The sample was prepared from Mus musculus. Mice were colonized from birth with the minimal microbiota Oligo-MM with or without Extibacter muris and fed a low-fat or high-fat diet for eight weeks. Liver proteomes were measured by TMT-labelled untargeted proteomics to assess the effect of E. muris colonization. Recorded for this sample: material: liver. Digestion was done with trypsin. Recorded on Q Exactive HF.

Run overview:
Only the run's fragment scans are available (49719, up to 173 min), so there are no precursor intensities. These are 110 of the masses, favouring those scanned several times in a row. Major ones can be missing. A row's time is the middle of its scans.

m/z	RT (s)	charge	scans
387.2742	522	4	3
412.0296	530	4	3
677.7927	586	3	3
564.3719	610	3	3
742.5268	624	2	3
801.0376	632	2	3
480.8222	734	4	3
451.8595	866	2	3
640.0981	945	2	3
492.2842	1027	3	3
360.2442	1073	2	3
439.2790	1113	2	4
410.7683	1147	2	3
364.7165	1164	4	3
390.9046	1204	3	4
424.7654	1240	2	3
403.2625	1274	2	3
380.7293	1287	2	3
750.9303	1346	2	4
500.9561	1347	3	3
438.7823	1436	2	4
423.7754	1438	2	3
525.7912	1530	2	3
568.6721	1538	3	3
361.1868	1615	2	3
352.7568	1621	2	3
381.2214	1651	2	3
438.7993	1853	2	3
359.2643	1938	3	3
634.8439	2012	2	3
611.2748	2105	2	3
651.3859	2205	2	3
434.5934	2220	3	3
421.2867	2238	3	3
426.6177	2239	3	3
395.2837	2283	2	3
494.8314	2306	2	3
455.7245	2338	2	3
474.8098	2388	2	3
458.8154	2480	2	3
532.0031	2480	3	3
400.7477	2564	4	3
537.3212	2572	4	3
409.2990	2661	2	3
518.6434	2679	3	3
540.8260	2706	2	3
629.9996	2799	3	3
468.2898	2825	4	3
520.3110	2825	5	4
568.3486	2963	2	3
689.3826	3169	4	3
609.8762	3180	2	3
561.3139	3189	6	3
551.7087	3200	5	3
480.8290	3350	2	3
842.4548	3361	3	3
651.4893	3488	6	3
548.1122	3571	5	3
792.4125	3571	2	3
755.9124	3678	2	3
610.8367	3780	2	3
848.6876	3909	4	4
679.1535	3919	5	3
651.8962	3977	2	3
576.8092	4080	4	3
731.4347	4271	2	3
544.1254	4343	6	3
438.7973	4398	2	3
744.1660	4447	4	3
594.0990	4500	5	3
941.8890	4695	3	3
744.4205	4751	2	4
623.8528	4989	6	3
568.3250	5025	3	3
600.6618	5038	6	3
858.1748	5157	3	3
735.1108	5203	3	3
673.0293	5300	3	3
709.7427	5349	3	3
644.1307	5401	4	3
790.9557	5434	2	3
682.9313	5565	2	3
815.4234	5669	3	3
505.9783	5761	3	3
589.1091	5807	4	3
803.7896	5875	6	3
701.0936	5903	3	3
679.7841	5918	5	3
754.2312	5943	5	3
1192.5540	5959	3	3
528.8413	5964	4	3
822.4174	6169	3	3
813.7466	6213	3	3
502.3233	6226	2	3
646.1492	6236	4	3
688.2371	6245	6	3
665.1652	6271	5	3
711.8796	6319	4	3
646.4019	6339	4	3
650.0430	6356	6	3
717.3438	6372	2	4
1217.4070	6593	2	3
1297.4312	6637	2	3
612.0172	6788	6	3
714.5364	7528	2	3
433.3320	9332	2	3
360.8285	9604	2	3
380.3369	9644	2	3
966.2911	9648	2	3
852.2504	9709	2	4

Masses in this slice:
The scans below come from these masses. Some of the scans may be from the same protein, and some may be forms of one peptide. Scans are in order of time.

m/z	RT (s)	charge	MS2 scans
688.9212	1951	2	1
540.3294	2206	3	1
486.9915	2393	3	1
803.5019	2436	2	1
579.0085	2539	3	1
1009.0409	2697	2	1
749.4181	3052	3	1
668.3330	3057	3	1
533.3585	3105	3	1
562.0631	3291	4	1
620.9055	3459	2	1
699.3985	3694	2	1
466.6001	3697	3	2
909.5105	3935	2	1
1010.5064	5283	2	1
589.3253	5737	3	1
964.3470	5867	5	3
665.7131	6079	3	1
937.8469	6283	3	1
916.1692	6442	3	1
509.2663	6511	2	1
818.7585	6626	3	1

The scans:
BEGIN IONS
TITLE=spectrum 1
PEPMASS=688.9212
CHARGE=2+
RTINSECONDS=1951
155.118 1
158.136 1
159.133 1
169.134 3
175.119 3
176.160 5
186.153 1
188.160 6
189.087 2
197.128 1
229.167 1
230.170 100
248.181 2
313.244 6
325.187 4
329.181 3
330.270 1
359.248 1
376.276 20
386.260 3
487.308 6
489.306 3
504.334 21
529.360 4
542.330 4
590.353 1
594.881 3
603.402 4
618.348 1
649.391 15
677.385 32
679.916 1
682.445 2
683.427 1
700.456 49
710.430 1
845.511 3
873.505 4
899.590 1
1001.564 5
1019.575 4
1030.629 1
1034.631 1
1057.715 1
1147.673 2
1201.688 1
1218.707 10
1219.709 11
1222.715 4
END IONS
Ranking:
  STMK[TMT6plex]PVQK[TMT6plex], probability 99%
Ion assignments:
  376.28 y1
  504.33 y2
  603.40 y3
  700.46 y4
  1057.72 y5
  529.36 y5++
  594.88 y6++
  189.09 b2
  677.39 b4
  873.51 b6
  1001.56 b7
  359.25 y1-NH3
  487.31 y2-NH3
  682.45 y4-H2O
  683.43 y4-NH3
  649.39 a4
  845.51 a6
  679.92 precursor-H2O++
  169.13 int. PV-CO
  197.13 int. PV
  325.19 int. PVQ
  489.31 int. MK[TMT6plex]
  590.35 int. TMK[TMT6plex]
  230.17 cleaved tag

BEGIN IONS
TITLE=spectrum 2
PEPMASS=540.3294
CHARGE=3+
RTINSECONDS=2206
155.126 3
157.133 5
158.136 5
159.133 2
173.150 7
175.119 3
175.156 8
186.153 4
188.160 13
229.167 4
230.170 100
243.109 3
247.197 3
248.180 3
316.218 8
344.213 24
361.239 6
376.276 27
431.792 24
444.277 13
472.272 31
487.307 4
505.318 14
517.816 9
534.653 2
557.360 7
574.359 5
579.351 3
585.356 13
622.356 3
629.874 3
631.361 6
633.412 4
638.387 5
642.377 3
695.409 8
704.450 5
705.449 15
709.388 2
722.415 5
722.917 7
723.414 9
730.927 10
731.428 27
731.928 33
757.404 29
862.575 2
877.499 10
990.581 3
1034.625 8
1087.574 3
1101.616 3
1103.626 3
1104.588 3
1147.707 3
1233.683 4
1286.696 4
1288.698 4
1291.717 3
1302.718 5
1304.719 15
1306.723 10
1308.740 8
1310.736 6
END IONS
Ranking:
  [TMT6plex]-NQIGDK[TMT6plex]EK[TMT6plex], probability 99%
Ion assignments:
  376.28 y1
  505.32 y2
  862.58 y3
  431.79 y3++
  1034.63 y5
  517.82 y5++
  1147.71 y6
  574.36 y6++
  638.39 y7++
  344.21 b1
  472.27 b2
  585.36 b3
  642.38 b4
  757.40 b5
  622.36 b7++
  487.31 y2-H2O
  629.87 y7-NH3++
  316.22 a1
  444.28 a2
  557.36 a3
  534.65 precursor-NH3+++
  230.17 cleaved tag

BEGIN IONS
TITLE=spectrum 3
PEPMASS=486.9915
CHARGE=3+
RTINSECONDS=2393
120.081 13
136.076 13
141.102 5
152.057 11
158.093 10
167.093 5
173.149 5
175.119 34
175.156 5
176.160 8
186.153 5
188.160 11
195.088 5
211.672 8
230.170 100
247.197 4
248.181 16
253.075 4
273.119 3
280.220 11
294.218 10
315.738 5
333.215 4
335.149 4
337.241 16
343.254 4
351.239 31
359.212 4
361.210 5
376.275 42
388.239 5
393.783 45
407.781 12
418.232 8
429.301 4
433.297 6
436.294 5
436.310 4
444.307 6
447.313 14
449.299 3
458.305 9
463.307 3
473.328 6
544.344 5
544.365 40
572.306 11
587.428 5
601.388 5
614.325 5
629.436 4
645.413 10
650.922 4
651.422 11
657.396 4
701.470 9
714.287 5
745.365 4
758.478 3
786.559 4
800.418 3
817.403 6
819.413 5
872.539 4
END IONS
Ranking:
  [TMT6plex]-K[TMT6plex]NITPAK[TMT6plex], probability 99%
Ion assignments:
  376.28 y1
  447.31 y2
  544.37 y3
  645.41 y4
  872.54 y6
  587.43 b1
  294.22 b1++
  701.47 b2
  351.24 b2++
  407.78 b3++
  458.31 b4++
  429.30 y2-H2O
  449.30 b4-H2O++
  786.56 a3
  230.17 cleaved tag

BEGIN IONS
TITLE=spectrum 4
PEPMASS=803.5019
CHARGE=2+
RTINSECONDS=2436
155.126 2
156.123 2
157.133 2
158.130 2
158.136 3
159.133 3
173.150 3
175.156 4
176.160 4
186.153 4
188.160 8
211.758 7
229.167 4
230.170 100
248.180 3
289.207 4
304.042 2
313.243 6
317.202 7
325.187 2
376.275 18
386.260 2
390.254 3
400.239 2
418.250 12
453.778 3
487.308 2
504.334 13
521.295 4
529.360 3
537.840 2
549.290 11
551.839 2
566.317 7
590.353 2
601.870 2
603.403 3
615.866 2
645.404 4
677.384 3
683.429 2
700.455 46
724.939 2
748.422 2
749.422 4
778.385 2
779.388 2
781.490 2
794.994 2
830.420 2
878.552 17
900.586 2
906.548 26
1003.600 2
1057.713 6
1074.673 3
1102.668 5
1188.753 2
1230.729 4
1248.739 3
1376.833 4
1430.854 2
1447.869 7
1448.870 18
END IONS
Relative to scan 1, the neutral mass is about 229.16 Da heavier. The peaks in common include that scan's y1, y2, y3, y4, y5 and y5++. Moved by the same mass: scan 1's b2 to 418.25, b4 to 906.55, b6 to 1102.67, b7 to 1230.73.
Ranking:
  [TMT6plex]-STMK[TMT6plex]PVQK[TMT6plex], probability 99%
Ion assignments:
  376.28 y1
  504.33 y2
  603.40 y3
  700.46 y4
  1057.71 y5
  529.36 y5++
  1188.75 y6
  645.40 y7++
  317.20 b1
  418.25 b2
  549.29 b3
  906.55 b4
  453.78 b4++
  1003.60 b5
  1102.67 b6
  551.84 b6++
  1230.73 b7
  615.87 b7++
  487.31 y2-NH3
  683.43 y4-NH3
  400.24 b2-H2O
  289.21 a1
  390.25 a2
  521.30 a3
  878.55 a4
  1074.67 a6
  794.99 precursor-NH3++
  325.19 int. PVQ
  590.35 int. TMK[TMT6plex]
  230.17 cleaved tag

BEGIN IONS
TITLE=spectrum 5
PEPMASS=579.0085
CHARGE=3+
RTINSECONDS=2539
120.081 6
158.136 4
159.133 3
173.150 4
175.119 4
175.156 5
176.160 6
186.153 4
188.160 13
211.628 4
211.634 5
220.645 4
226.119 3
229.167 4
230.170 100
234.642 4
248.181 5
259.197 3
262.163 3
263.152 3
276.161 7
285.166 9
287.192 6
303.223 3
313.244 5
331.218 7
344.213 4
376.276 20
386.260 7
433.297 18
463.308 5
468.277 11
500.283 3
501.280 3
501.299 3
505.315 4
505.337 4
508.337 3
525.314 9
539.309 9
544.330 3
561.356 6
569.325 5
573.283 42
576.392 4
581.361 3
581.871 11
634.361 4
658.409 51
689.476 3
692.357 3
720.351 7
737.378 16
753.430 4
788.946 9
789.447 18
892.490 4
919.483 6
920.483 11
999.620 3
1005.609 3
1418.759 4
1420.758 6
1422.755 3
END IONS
Ranking:
  [TMT6plex]-GGGGDFK[TMT6plex]PQGK[TMT6plex], probability 99%
Ion assignments:
  376.28 y1
  433.30 y2
  561.36 y3
  658.41 y4
  508.34 y5++
  581.87 y6++
  287.19 b1
  344.21 b2
  573.28 b5
  720.35 b6
  539.31 b7++
  544.33 y3-NH3
  259.20 a1
  692.36 a6
  120.08 imm F
  230.17 cleaved tag

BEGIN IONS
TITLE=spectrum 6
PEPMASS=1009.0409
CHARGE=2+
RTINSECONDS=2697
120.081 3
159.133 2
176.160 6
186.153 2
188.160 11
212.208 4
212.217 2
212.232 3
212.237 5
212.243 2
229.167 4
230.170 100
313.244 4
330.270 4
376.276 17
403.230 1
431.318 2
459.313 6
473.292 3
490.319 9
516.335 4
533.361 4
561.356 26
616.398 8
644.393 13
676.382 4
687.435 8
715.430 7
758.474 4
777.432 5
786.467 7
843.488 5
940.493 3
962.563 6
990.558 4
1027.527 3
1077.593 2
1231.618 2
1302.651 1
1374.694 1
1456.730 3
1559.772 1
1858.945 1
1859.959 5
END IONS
Ranking:
  K[TMT6plex]TGQAAGFSYTDANK[TMT6plex], probability 90%
  [TMT6plex]-KTGQAAGFSYTDANK[TMT6plex], probability 5%
These differ only in where the modification sits.
Ion assignments for the first candidate:
  376.28 y1
  490.32 y2
  561.36 y3
  676.38 y4
  777.43 y5
  940.49 y6
  1027.53 y7
  1231.62 y9
  1302.65 y10
  459.31 b2
  516.34 b3
  644.39 b4
  715.43 b5
  786.47 b6
  843.49 b7
  990.56 b8
  1077.59 b9
  1456.73 b12
  473.29 y2-NH3
  330.27 a1
  431.32 a2
  616.40 a4
  687.44 a5
  758.47 a6
  962.56 a8
  120.08 imm F
  230.17 cleaved tag

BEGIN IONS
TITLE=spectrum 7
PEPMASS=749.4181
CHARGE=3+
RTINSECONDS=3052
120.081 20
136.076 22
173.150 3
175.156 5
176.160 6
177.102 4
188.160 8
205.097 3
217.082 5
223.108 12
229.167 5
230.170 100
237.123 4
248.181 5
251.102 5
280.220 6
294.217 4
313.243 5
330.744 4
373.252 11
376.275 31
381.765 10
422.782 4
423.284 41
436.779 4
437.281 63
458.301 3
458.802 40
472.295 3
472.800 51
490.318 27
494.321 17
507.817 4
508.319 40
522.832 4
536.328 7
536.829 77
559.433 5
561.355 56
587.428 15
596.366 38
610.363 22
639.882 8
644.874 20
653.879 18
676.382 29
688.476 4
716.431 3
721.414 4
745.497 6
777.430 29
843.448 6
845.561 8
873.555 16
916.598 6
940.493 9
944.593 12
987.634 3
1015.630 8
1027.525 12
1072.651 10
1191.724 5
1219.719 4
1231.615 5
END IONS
Against scan 6, this peptide measures about 229.17 Da heavier. Shared peaks include that scan's y1, y2, y3, y4, y5, y6, y7 and y9. Shifted by that mass: scan 6's b2 to 688.48, b3 to 745.50, b4 to 873.56, b5 to 944.59, b6 to 1015.63.
Ranking:
  [TMT6plex]-K[TMT6plex]TGQAAGFSYTDANK[TMT6plex], probability 99%
Ion assignments:
  376.28 y1
  490.32 y2
  561.36 y3
  676.38 y4
  777.43 y5
  940.49 y6
  1027.53 y7
  1231.62 y9
  587.43 b1
  294.22 b1++
  688.48 b2
  745.50 b3
  373.25 b3++
  873.56 b4
  437.28 b4++
  944.59 b5
  472.80 b5++
  1015.63 b6
  508.32 b6++
  1072.65 b7
  536.83 b7++
  1219.72 b8
  610.36 b8++
  653.88 b9++
  843.45 b12++
  644.87 b9-H2O++
  559.43 a1
  845.56 a4
  916.60 a5
  987.63 a6
  1191.72 a8
  177.10 int. GF-CO
  205.10 int. GF
  217.08 int. TD
  223.11 int. SY-CO
  251.10 int. SY
  120.08 imm F
  136.08 imm Y
  230.17 cleaved tag

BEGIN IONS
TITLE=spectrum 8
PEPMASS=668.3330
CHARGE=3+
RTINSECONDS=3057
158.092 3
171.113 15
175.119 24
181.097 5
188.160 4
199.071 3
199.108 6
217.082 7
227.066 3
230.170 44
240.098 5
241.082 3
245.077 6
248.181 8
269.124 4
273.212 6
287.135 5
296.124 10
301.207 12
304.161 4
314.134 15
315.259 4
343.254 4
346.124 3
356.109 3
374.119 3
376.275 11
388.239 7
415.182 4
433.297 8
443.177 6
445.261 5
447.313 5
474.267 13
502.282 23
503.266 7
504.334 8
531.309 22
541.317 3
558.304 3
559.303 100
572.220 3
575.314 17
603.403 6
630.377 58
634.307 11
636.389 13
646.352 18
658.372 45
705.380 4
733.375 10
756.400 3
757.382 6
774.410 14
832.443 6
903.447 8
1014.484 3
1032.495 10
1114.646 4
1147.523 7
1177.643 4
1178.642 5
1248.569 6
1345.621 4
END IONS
Ranking:
  [TMT6plex]-ASGGGVPTDEEQATGLER, probability 99%
Ion assignments:
  175.12 y1
  304.16 y2
  474.27 y4
  575.31 y5
  646.35 y6
  774.41 y7
  903.45 y8
  1032.50 y9
  1147.52 y10
  1248.57 y11
  1345.62 y12
  301.21 b1
  388.24 b2
  445.26 b3
  502.28 b4
  559.30 b5
  658.37 b6
  158.09 y1-NH3
  287.14 y2-NH3
  756.40 y7-H2O
  757.38 y7-NH3
  1014.48 y9-H2O
  273.21 a1
  531.31 a5
  630.38 a6
  171.11 int. GL
  181.10 int. PT-H2O
  199.07 int. TD-H2O
  199.11 int. PT
  217.08 int. TD
  227.07 int. DE-H2O
  245.08 int. DE
  296.12 int. PTD-H2O
  314.13 int. PTD
  346.12 int. TDE
  356.11 int. DEE-H2O
  374.12 int. DEE
  443.18 int. PTDE
  572.22 int. PTDEE
  230.17 cleaved tag

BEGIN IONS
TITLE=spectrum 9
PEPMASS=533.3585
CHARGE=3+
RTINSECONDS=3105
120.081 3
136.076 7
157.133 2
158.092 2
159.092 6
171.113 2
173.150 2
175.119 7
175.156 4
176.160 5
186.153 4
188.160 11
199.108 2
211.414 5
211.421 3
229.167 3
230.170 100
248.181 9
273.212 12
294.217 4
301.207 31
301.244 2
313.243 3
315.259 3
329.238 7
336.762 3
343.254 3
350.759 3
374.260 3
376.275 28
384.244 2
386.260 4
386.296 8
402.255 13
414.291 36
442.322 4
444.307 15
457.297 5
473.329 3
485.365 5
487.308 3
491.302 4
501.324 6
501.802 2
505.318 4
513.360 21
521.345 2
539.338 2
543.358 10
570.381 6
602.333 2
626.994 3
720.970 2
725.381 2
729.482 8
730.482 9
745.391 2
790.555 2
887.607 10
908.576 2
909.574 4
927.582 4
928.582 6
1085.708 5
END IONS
Ranking:
  [TMT6plex]-ALVPTPGK[TMT6plex]K[TMT6plex], probability 99%
Ion assignments:
  376.28 y1
  790.56 y3
  887.61 y4
  444.31 y4++
  1085.71 y6
  543.36 y6++
  301.21 b1
  414.29 b2
  513.36 b3
  273.21 a1
  386.30 a2
  485.37 a3
  230.17 cleaved tag

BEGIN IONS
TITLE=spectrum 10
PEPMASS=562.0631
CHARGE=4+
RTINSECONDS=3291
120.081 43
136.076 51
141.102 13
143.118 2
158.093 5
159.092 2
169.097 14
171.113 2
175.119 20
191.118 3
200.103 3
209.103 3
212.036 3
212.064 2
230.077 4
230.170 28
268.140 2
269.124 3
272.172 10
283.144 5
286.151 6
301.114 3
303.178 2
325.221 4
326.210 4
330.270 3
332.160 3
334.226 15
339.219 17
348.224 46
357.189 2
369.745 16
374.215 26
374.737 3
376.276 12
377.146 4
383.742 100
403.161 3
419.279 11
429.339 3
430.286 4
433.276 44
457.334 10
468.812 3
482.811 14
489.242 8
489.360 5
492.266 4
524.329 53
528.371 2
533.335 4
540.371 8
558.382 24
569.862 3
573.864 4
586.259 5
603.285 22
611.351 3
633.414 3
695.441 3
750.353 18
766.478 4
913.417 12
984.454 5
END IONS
Ranking:
  [TMT6plex]-KVTHAVVTVPAYFNDAQR, probability 99%
Ion assignments:
  175.12 y1
  303.18 y2
  374.22 y3
  489.24 y4
  603.29 y5
  750.35 y6
  913.42 y7
  984.45 y8
  457.33 b2
  558.38 b3
  695.44 b4
  348.22 b4++
  766.48 b5
  383.74 b5++
  433.28 b6++
  482.81 b7++
  533.34 b8++
  158.09 y1-NH3
  286.15 y2-NH3
  357.19 y3-NH3
  586.26 y5-NH3
  540.37 b3-H2O
  339.22 b4-H2O++
  374.74 b5-H2O++
  524.33 b8-H2O++
  573.86 b9-H2O++
  330.27 a1
  429.34 a2
  141.10 int. PA-CO
  143.12 int. AV-CO
  169.10 int. PA
  171.11 int. AV
  200.10 int. AQ
  209.10 int. HA
  230.08 int. ND
  301.11 int. NDA
  332.16 int. PAY
  377.15 int. FND
  120.08 imm F
  136.08 imm Y
  230.17 cleaved tag

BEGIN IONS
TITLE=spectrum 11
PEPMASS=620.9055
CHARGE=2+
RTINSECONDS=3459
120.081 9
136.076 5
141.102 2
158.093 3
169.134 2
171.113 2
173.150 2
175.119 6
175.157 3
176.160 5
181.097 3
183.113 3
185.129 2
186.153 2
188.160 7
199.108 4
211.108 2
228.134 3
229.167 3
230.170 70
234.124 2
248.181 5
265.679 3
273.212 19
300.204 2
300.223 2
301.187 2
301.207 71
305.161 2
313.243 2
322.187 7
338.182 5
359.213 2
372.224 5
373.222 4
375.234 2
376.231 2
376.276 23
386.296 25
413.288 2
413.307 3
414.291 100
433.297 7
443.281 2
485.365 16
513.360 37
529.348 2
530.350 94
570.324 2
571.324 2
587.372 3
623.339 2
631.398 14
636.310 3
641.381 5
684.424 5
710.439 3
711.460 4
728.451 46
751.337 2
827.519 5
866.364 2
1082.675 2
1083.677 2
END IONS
Compared with scan 9, the neutral mass is about 357.26 Da lighter. Recurring here: that scan's b1, b2, b3 and y1. Moved by the same mass: that scan's y3 to 433.30 (y2 here), y4 to 530.35 (y3 here), y6 to 728.45 (y5 here).
Ranking:
  [TMT6plex]-ALVPTPGK[TMT6plex], probability 99%
Ion assignments:
  376.28 y1
  433.30 y2
  530.35 y3
  631.40 y4
  728.45 y5
  827.52 y6
  301.21 b1
  414.29 b2
  513.36 b3
  711.46 b5
  710.44 y5-H2O
  273.21 a1
  386.30 a2
  485.37 a3
  171.11 int. PT-CO
  181.10 int. PT-H2O
  199.11 int. PT
  230.17 cleaved tag

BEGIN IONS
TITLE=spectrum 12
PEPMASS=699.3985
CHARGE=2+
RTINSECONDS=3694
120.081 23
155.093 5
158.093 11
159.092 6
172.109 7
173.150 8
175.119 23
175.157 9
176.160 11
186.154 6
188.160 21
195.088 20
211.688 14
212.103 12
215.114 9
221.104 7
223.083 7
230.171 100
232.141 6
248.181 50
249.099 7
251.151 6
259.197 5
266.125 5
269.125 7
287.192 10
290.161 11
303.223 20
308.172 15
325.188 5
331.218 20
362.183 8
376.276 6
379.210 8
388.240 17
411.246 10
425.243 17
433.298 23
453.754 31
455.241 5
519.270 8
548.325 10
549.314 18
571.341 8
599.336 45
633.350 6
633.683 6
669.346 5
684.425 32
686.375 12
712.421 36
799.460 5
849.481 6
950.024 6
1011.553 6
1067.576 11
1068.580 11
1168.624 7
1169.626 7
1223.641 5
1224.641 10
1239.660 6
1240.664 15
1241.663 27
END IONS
Ranking:
  [TMT6plex]-TGPNLHGLFGR, probability 99%
Ion assignments:
  175.12 y1
  232.14 y2
  379.21 y3
  549.31 y5
  686.38 y6
  799.46 y7
  1067.58 y10
  331.22 b1
  388.24 b2
  599.34 b4
  712.42 b5
  849.48 b6
  425.24 b6++
  453.75 b7++
  158.09 y1-NH3
  215.11 y2-NH3
  362.18 y3-NH3
  669.35 y6-NH3
  303.22 a1
  571.34 a4
  684.43 a5
  269.13 int. GPN
  308.17 int. LHG
  325.19 int. PNL
  455.24 int. HGLF
  519.27 int. PNLHG
  120.08 imm F
  230.17 cleaved tag
  1068.58 y10 isotope

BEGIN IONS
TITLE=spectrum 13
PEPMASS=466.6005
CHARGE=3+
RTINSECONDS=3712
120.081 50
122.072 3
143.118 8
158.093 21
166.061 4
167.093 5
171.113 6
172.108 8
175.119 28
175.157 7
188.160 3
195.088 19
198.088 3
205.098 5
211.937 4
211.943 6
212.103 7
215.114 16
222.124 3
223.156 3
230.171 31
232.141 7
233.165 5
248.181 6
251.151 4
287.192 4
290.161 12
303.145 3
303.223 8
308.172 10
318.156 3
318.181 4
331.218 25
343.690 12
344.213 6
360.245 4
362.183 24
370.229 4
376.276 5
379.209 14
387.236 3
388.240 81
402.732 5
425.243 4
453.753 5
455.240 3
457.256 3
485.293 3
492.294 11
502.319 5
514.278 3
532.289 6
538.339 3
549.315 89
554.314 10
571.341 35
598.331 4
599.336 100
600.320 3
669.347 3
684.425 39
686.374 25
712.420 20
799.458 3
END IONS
The same neutral mass as scan 12, at another charge and at about the same time. The peaks in common include that scan's b6++, b7++, y1, y2, y3, y5, y6 and y7.
Ranking:
  [TMT6plex]-TGPNLHGLFGR, probability 99%
Ion assignments:
  175.12 y1
  232.14 y2
  379.21 y3
  492.29 y4
  549.32 y5
  686.37 y6
  343.69 y6++
  799.46 y7
  457.26 y8++
  331.22 b1
  388.24 b2
  485.29 b3
  599.34 b4
  712.42 b5
  425.24 b6++
  453.75 b7++
  158.09 y1-NH3
  215.11 y2-NH3
  362.18 y3-NH3
  532.29 y5-NH3
  669.35 y6-NH3
  370.23 b2-H2O
  303.22 a1
  360.25 a2
  571.34 a4
  684.43 a5
  143.12 int. GL-CO
  167.09 int. HG-CO
  171.11 int. GL
  195.09 int. HG
  205.10 int. FG
  212.10 int. PN
  223.16 int. LH-CO
  251.15 int. LH
  308.17 int. LHG
  318.18 int. GLF
  455.24 int. HGLF
  120.08 imm F
  230.17 cleaved tag

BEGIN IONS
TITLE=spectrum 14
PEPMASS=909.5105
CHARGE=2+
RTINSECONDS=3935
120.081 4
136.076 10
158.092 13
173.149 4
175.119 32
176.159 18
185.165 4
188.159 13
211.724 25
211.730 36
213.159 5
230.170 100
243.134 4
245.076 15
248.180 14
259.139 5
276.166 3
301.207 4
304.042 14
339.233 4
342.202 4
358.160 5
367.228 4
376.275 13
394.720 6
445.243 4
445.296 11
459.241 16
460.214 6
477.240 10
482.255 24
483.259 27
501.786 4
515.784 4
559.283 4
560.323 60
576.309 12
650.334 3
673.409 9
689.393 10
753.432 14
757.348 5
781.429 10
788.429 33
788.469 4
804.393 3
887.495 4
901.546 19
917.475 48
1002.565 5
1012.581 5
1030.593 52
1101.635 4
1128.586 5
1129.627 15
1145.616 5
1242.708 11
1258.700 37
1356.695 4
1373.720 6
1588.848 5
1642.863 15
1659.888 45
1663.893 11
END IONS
Ranking:
  [TMT6plex]-KSDIDEIVLVGGSTR, probability 90%
  K[TMT6plex]SDIDEIVLVGGSTR, probability 5%
These differ only in where the modification sits.
Ion assignments for the first candidate:
  175.12 y1
  276.17 y2
  477.24 y5
  576.31 y6
  689.39 y7
  788.47 y8
  901.55 y9
  1030.59 y10
  1145.62 y11
  1258.70 y12
  1373.72 y13
  445.30 b2
  560.32 b3
  673.41 b4
  788.43 b5
  917.48 b6
  515.78 b7++
  1129.63 b8
  1242.71 b9
  158.09 y1-NH3
  259.14 y2-NH3
  460.21 y5-NH3
  559.28 y6-NH3
  1012.58 y10-H2O
  1128.59 y11-NH3
  1356.70 y13-NH3
  1101.64 a8
  185.17 int. IV-CO
  213.16 int. IV
  243.13 int. EI
  245.08 int. DE
  342.20 int. EIV
  358.16 int. IDE
  230.17 cleaved tag

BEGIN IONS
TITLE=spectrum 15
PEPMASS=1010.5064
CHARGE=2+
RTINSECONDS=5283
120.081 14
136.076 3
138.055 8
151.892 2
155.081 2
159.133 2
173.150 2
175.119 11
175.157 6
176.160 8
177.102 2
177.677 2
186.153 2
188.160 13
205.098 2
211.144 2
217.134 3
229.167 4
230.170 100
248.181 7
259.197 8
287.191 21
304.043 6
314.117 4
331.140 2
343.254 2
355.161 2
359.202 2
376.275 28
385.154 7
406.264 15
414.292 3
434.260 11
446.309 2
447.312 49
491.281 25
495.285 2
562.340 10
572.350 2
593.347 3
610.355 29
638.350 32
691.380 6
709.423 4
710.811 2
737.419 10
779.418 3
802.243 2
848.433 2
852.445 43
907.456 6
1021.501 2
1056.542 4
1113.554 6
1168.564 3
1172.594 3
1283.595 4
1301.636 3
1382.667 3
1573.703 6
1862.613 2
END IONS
Ranking:
  [TMT6plex]-GFGFVDFNSEEDAK[TMT6plex], probability 99%
Ion assignments:
  376.28 y1
  447.31 y2
  562.34 y3
  691.38 y4
  907.46 y6
  1021.50 y7
  1168.56 y8
  1283.60 y9
  1382.67 y10
  287.19 b1
  434.26 b2
  491.28 b3
  638.35 b4
  737.42 b5
  852.45 b6
  1113.55 b8
  1573.70 b12
  259.20 a1
  406.26 a2
  610.36 a4
  709.42 a5
  177.10 int. FG-CO
  205.10 int. FG
  120.08 imm F
  230.17 cleaved tag

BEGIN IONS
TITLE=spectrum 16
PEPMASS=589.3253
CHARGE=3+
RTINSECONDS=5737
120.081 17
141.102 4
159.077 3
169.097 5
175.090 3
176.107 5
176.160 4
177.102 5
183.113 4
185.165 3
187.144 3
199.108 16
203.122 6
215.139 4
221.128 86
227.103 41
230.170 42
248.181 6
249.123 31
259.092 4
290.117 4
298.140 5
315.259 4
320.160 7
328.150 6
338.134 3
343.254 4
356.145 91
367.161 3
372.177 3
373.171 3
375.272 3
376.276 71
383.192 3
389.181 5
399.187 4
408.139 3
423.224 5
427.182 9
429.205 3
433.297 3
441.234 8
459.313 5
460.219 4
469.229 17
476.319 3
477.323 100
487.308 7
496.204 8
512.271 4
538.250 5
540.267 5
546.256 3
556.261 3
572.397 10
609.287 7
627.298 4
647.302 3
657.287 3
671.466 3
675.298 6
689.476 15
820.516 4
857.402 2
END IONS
Ranking:
  TFAPEEISAMVLTK[TMT6plex], probability 99%
Ion assignments:
  376.28 y1
  477.32 y2
  689.48 y4
  820.52 y5
  249.12 b2
  320.16 b3
  546.26 b5
  675.30 b6
  459.31 y2-H2O
  572.40 y3-H2O
  671.47 y4-H2O
  657.29 b6-H2O
  857.40 b8-H2O
  221.13 a2
  647.30 a6
  141.10 int. AP-CO
  159.08 int. SA
  169.10 int. AP
  187.14 int. LT-CO
  199.11 int. PE-CO
  215.14 int. LT
  227.10 int. PE
  259.09 int. EE
  290.12 int. SAM
  298.14 int. APE
  338.13 int. PEE-H2O
  356.15 int. PEE
  372.18 int. EEI
  427.18 int. APEE
  469.23 int. PEEI
  556.26 int. PEEIS
  627.30 int. PEEISA
  120.08 imm F
  230.17 cleaved tag

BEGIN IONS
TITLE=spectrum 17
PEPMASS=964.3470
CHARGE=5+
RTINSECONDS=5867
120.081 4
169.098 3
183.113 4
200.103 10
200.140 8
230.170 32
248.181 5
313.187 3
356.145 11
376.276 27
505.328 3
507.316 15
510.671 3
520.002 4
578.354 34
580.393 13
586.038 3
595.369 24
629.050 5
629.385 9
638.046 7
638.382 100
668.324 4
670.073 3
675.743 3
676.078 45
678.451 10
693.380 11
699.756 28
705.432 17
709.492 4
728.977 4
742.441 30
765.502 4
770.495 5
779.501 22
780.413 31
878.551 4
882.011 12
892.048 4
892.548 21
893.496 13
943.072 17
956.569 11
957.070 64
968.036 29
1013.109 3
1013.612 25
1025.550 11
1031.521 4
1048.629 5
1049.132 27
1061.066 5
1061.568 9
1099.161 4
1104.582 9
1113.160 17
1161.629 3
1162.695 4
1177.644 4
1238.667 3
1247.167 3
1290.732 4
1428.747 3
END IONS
Ranking: not identified

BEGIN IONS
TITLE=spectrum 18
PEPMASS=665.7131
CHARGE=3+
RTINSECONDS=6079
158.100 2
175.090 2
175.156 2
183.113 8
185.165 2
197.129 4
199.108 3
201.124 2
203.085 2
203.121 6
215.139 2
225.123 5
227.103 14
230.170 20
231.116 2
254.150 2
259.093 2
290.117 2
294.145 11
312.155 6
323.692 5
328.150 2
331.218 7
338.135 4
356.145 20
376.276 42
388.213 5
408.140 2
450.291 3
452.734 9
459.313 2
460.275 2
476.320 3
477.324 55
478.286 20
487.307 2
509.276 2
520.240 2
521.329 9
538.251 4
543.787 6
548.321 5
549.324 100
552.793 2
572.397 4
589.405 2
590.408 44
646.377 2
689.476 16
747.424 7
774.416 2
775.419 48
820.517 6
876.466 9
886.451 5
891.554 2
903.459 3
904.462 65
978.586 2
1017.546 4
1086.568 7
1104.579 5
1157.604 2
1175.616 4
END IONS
Compared with scan 16, the neutral mass is about 229.16 Da heavier. The peaks in common include that scan's y1, y2, y4 and y5. Shifted by that mass: scan 16's b2 to 478.29, b3 to 549.32, b5 to 775.42, b6 to 904.46.
Ranking:
  [TMT6plex]-TFAPEEISAMVLTK[TMT6plex], probability 99%
Ion assignments:
  376.28 y1
  477.32 y2
  590.41 y3
  689.48 y4
  820.52 y5
  891.55 y6
  978.59 y7
  331.22 b1
  478.29 b2
  549.32 b3
  646.38 b4
  775.42 b5
  904.46 b6
  1017.55 b7
  1104.58 b8
  1175.62 b9
  459.31 y2-H2O
  572.40 y3-H2O
  460.28 b2-H2O
  886.45 b6-H2O
  1086.57 b8-H2O
  1157.60 b9-H2O
  450.29 a2
  521.33 a3
  747.42 a5
  876.47 a6
  175.09 int. AM-CO
  183.11 int. IS-H2O
  197.13 int. LT-H2O
  199.11 int. PE-CO
  201.12 int. IS
  203.09 int. AM
  203.12 int. MV-CO
  215.14 int. LT
  227.10 int. PE
  231.12 int. MV
  259.09 int. EE
  290.12 int. SAM
  338.14 int. PEE-H2O
  356.15 int. PEE
  230.17 cleaved tag

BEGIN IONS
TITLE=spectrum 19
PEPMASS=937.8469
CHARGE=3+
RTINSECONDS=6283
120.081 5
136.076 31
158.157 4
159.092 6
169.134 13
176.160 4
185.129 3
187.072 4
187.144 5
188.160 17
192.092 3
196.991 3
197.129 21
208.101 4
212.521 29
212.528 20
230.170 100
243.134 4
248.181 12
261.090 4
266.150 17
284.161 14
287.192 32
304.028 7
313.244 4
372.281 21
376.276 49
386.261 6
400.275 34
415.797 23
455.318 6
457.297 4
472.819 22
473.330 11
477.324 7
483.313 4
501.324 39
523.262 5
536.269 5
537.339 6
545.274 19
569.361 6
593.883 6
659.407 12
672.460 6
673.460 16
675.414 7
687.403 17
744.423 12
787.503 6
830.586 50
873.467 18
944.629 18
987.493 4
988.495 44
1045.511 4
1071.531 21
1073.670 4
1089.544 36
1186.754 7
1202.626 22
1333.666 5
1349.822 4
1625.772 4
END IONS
Ranking:
  [TMT6plex]-GITWGEDTLMEYLENPK[TMT6plex]K[TMT6plex], probability 99%
Ion assignments:
  376.28 y1
  830.59 y3
  415.80 y3++
  944.63 y4
  472.82 y4++
  1073.67 y5
  537.34 y5++
  1186.75 y6
  593.88 y6++
  1349.82 y7
  675.41 y7++
  287.19 b1
  400.28 b2
  501.32 b3
  687.40 b4
  744.42 b5
  873.47 b6
  988.50 b7
  1089.54 b8
  1202.63 b9
  1333.67 b10
  1625.77 b12
  483.31 b3-H2O
  1071.53 b8-H2O
  372.28 a2
  473.33 a3
  659.41 a4
  187.07 int. GE
  243.13 int. LE
  261.09 int. ME
  455.32 int. PK[TMT6plex]
  569.36 int. NPK[TMT6plex]
  136.08 imm Y
  159.09 imm W
  230.17 cleaved tag

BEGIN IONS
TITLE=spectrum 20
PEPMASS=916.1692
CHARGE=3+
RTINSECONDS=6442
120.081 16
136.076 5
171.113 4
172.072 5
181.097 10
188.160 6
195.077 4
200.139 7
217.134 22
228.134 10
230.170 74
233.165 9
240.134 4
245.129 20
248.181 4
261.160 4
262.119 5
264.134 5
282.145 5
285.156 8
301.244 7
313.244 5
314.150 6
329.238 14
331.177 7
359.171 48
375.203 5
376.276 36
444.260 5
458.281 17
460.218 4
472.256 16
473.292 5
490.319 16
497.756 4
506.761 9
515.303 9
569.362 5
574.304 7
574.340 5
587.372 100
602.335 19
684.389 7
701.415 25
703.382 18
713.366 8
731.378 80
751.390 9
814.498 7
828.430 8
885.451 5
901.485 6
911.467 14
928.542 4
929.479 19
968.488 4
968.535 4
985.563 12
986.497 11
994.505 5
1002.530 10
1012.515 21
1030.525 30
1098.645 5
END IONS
Ranking:
  [TMT6plex]-VEGSEPTTPFNLFIGNLNPNK[TMT6plex], probability 99%
Ion assignments:
  376.28 y1
  490.32 y2
  587.37 y3
  701.42 y4
  814.50 y5
  928.54 y6
  985.56 y7
  1098.65 y8
  329.24 b1
  458.28 b2
  515.30 b3
  602.34 b4
  731.38 b5
  828.43 b6
  929.48 b7
  1030.53 b8
  473.29 y2-NH3
  569.36 y3-H2O
  684.39 y4-NH3
  968.54 y7-NH3
  713.37 b5-H2O
  911.47 b7-H2O
  1012.52 b8-H2O
  301.24 a1
  574.34 a4
  703.38 a5
  901.49 a7
  1002.53 a8
  171.11 int. IG
  172.07 int. GN
  200.14 int. NL-CO
  217.13 int. PF-CO
  228.13 int. NL
  233.17 int. LF-CO
  245.13 int. PF
  261.16 int. LF
  262.12 int. FN
  285.16 int. IGN
  359.17 int. PFN
  375.20 int. FNL
  460.22 int. TPFN
  472.26 int. PFNL
  120.08 imm F
  230.17 cleaved tag

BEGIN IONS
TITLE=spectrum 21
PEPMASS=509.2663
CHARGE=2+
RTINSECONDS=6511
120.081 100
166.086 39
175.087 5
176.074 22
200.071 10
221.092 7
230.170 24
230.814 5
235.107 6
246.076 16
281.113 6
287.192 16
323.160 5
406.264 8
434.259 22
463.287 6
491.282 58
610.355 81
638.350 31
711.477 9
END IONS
Relative to scan 15, this peptide measures about 1002.48 Da lighter. Recurring here: scan 15's b1, b2, b3 and b4. Shifted by that mass: that scan's y8 to 166.09 (y1 here), y9 to 281.11 (y2 here).
Ranking:
  [TMT6plex]-GFGFVDF, probability 99%
Ion assignments:
  166.09 y1
  281.11 y2
  287.19 b1
  434.26 b2
  491.28 b3
  638.35 b4
  406.26 a2
  463.29 a3
  610.36 a4
  120.08 imm F
  230.17 cleaved tag

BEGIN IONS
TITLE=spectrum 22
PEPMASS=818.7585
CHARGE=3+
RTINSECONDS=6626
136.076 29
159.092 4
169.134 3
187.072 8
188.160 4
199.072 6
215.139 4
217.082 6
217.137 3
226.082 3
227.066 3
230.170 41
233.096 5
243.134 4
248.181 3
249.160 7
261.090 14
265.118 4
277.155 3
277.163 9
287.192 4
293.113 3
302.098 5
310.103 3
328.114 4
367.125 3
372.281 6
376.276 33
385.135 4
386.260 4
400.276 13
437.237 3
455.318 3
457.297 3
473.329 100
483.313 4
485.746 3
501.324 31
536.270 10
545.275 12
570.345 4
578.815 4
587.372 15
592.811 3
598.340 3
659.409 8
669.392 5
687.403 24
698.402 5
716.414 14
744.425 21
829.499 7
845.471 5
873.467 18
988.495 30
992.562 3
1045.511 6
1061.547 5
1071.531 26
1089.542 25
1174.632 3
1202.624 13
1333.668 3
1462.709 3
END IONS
Against scan 19, this peptide measures about 357.27 Da lighter. Recurring here: scan 19's b4, b5, b6, b7, b8, b9, b10 and y1. Moved by the same mass: that scan's y3 to 473.33 (y2 here), y4 to 587.37 (y3 here), y5 to 716.41 (y4 here), y6 to 829.50 (y5 here), y7 to 992.56 (y6 here).
Ranking:
  [TMT6plex]-GITWGEDTLMEYLENPK[TMT6plex], probability 99%
Ion assignments:
  376.28 y1
  473.33 y2
  587.37 y3
  716.41 y4
  829.50 y5
  992.56 y6
  287.19 b1
  400.28 b2
  501.32 b3
  687.40 b4
  744.43 b5
  873.47 b6
  988.50 b7
  1089.54 b8
  1202.62 b9
  1333.67 b10
  1462.71 b11
  455.32 y2-H2O
  570.35 y3-NH3
  698.40 y4-H2O
  483.31 b3-H2O
  669.39 b4-H2O
  1071.53 b8-H2O
  372.28 a2
  659.41 a4
  845.47 a6
  1061.55 a8
  1174.63 a9
  187.07 int. GE
  199.07 int. DT-H2O
  215.14 int. IT
  217.08 int. DT
  233.10 int. ME-CO
  243.13 int. LE
  249.16 int. YL-CO
  261.09 int. ME
  265.12 int. EY-CO
  277.16 int. YL
  293.11 int. EY
  302.10 int. GED
  136.08 imm Y
  159.09 imm W
  230.17 cleaved tag

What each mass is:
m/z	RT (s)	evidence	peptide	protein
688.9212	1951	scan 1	STMK[TMT6plex]PVQK[TMT6plex]	Hspa5
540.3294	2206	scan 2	[TMT6plex]-NQIGDK[TMT6plex]EK[TMT6plex]	Hspa5
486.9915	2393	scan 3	[TMT6plex]-K[TMT6plex]NITPAK[TMT6plex]	Ncl
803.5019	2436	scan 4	[TMT6plex]-STMK[TMT6plex]PVQK[TMT6plex]	Hspa5
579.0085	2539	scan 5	[TMT6plex]-GGGGDFK[TMT6plex]PQGK[TMT6plex]	Ncl
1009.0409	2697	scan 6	K[TMT6plex]TGQAAGFSYTDANK[TMT6plex] (site uncertain)	Cycs
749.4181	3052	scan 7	[TMT6plex]-K[TMT6plex]TGQAAGFSYTDANK[TMT6plex]	Cycs
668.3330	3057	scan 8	[TMT6plex]-ASGGGVPTDEEQATGLER	Cox5b
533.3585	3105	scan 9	[TMT6plex]-ALVPTPGK[TMT6plex]K[TMT6plex]	Ncl
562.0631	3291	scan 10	[TMT6plex]-KVTHAVVTVPAYFNDAQR	Hspa5
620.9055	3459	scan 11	[TMT6plex]-ALVPTPGK[TMT6plex]	Ncl
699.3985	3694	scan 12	[TMT6plex]-TGPNLHGLFGR	Cycs
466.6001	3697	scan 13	[TMT6plex]-TGPNLHGLFGR	Cycs
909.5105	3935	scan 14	[TMT6plex]-KSDIDEIVLVGGSTR (site uncertain)	Hspa5
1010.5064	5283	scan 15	[TMT6plex]-GFGFVDFNSEEDAK[TMT6plex]	Ncl
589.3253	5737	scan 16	TFAPEEISAMVLTK[TMT6plex]	Hspa5
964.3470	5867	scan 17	unassigned	-
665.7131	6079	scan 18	[TMT6plex]-TFAPEEISAMVLTK[TMT6plex]	Hspa5
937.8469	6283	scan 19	[TMT6plex]-GITWGEDTLMEYLENPK[TMT6plex]K[TMT6plex]	Cycs
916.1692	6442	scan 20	[TMT6plex]-VEGSEPTTPFNLFIGNLNPNK[TMT6plex]	Ncl
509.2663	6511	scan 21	[TMT6plex]-GFGFVDF	Ncl (or a close relative)
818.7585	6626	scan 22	[TMT6plex]-GITWGEDTLMEYLENPK[TMT6plex]	Cycs

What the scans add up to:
- Scans 1, 2, 4, 10, 14, 16 and 18: 5 peptides of Endoplasmic reticulum chaperone BiP (Hspa5, P20029). These scans cover residues 140-153, 165-182, 338-345, 354-368 and 575-582 of its 655 residues.
- Scans 3, 5, 9, 11, 15, 20 and 21: 7 peptides of Nucleolin (Ncl, P09405). These scans cover residues 96-102, 117-125, 300-320, 608-621 and 692-702 of its 707 residues. 1 of the peptides could also come from a close relative.
- Scans 6, 7, 12, 13, 19 and 22: 4 peptides of Cytochrome c, somatic (Cycs, P62897). These scans cover residues 29-54 and 57-74 of its 105 residues.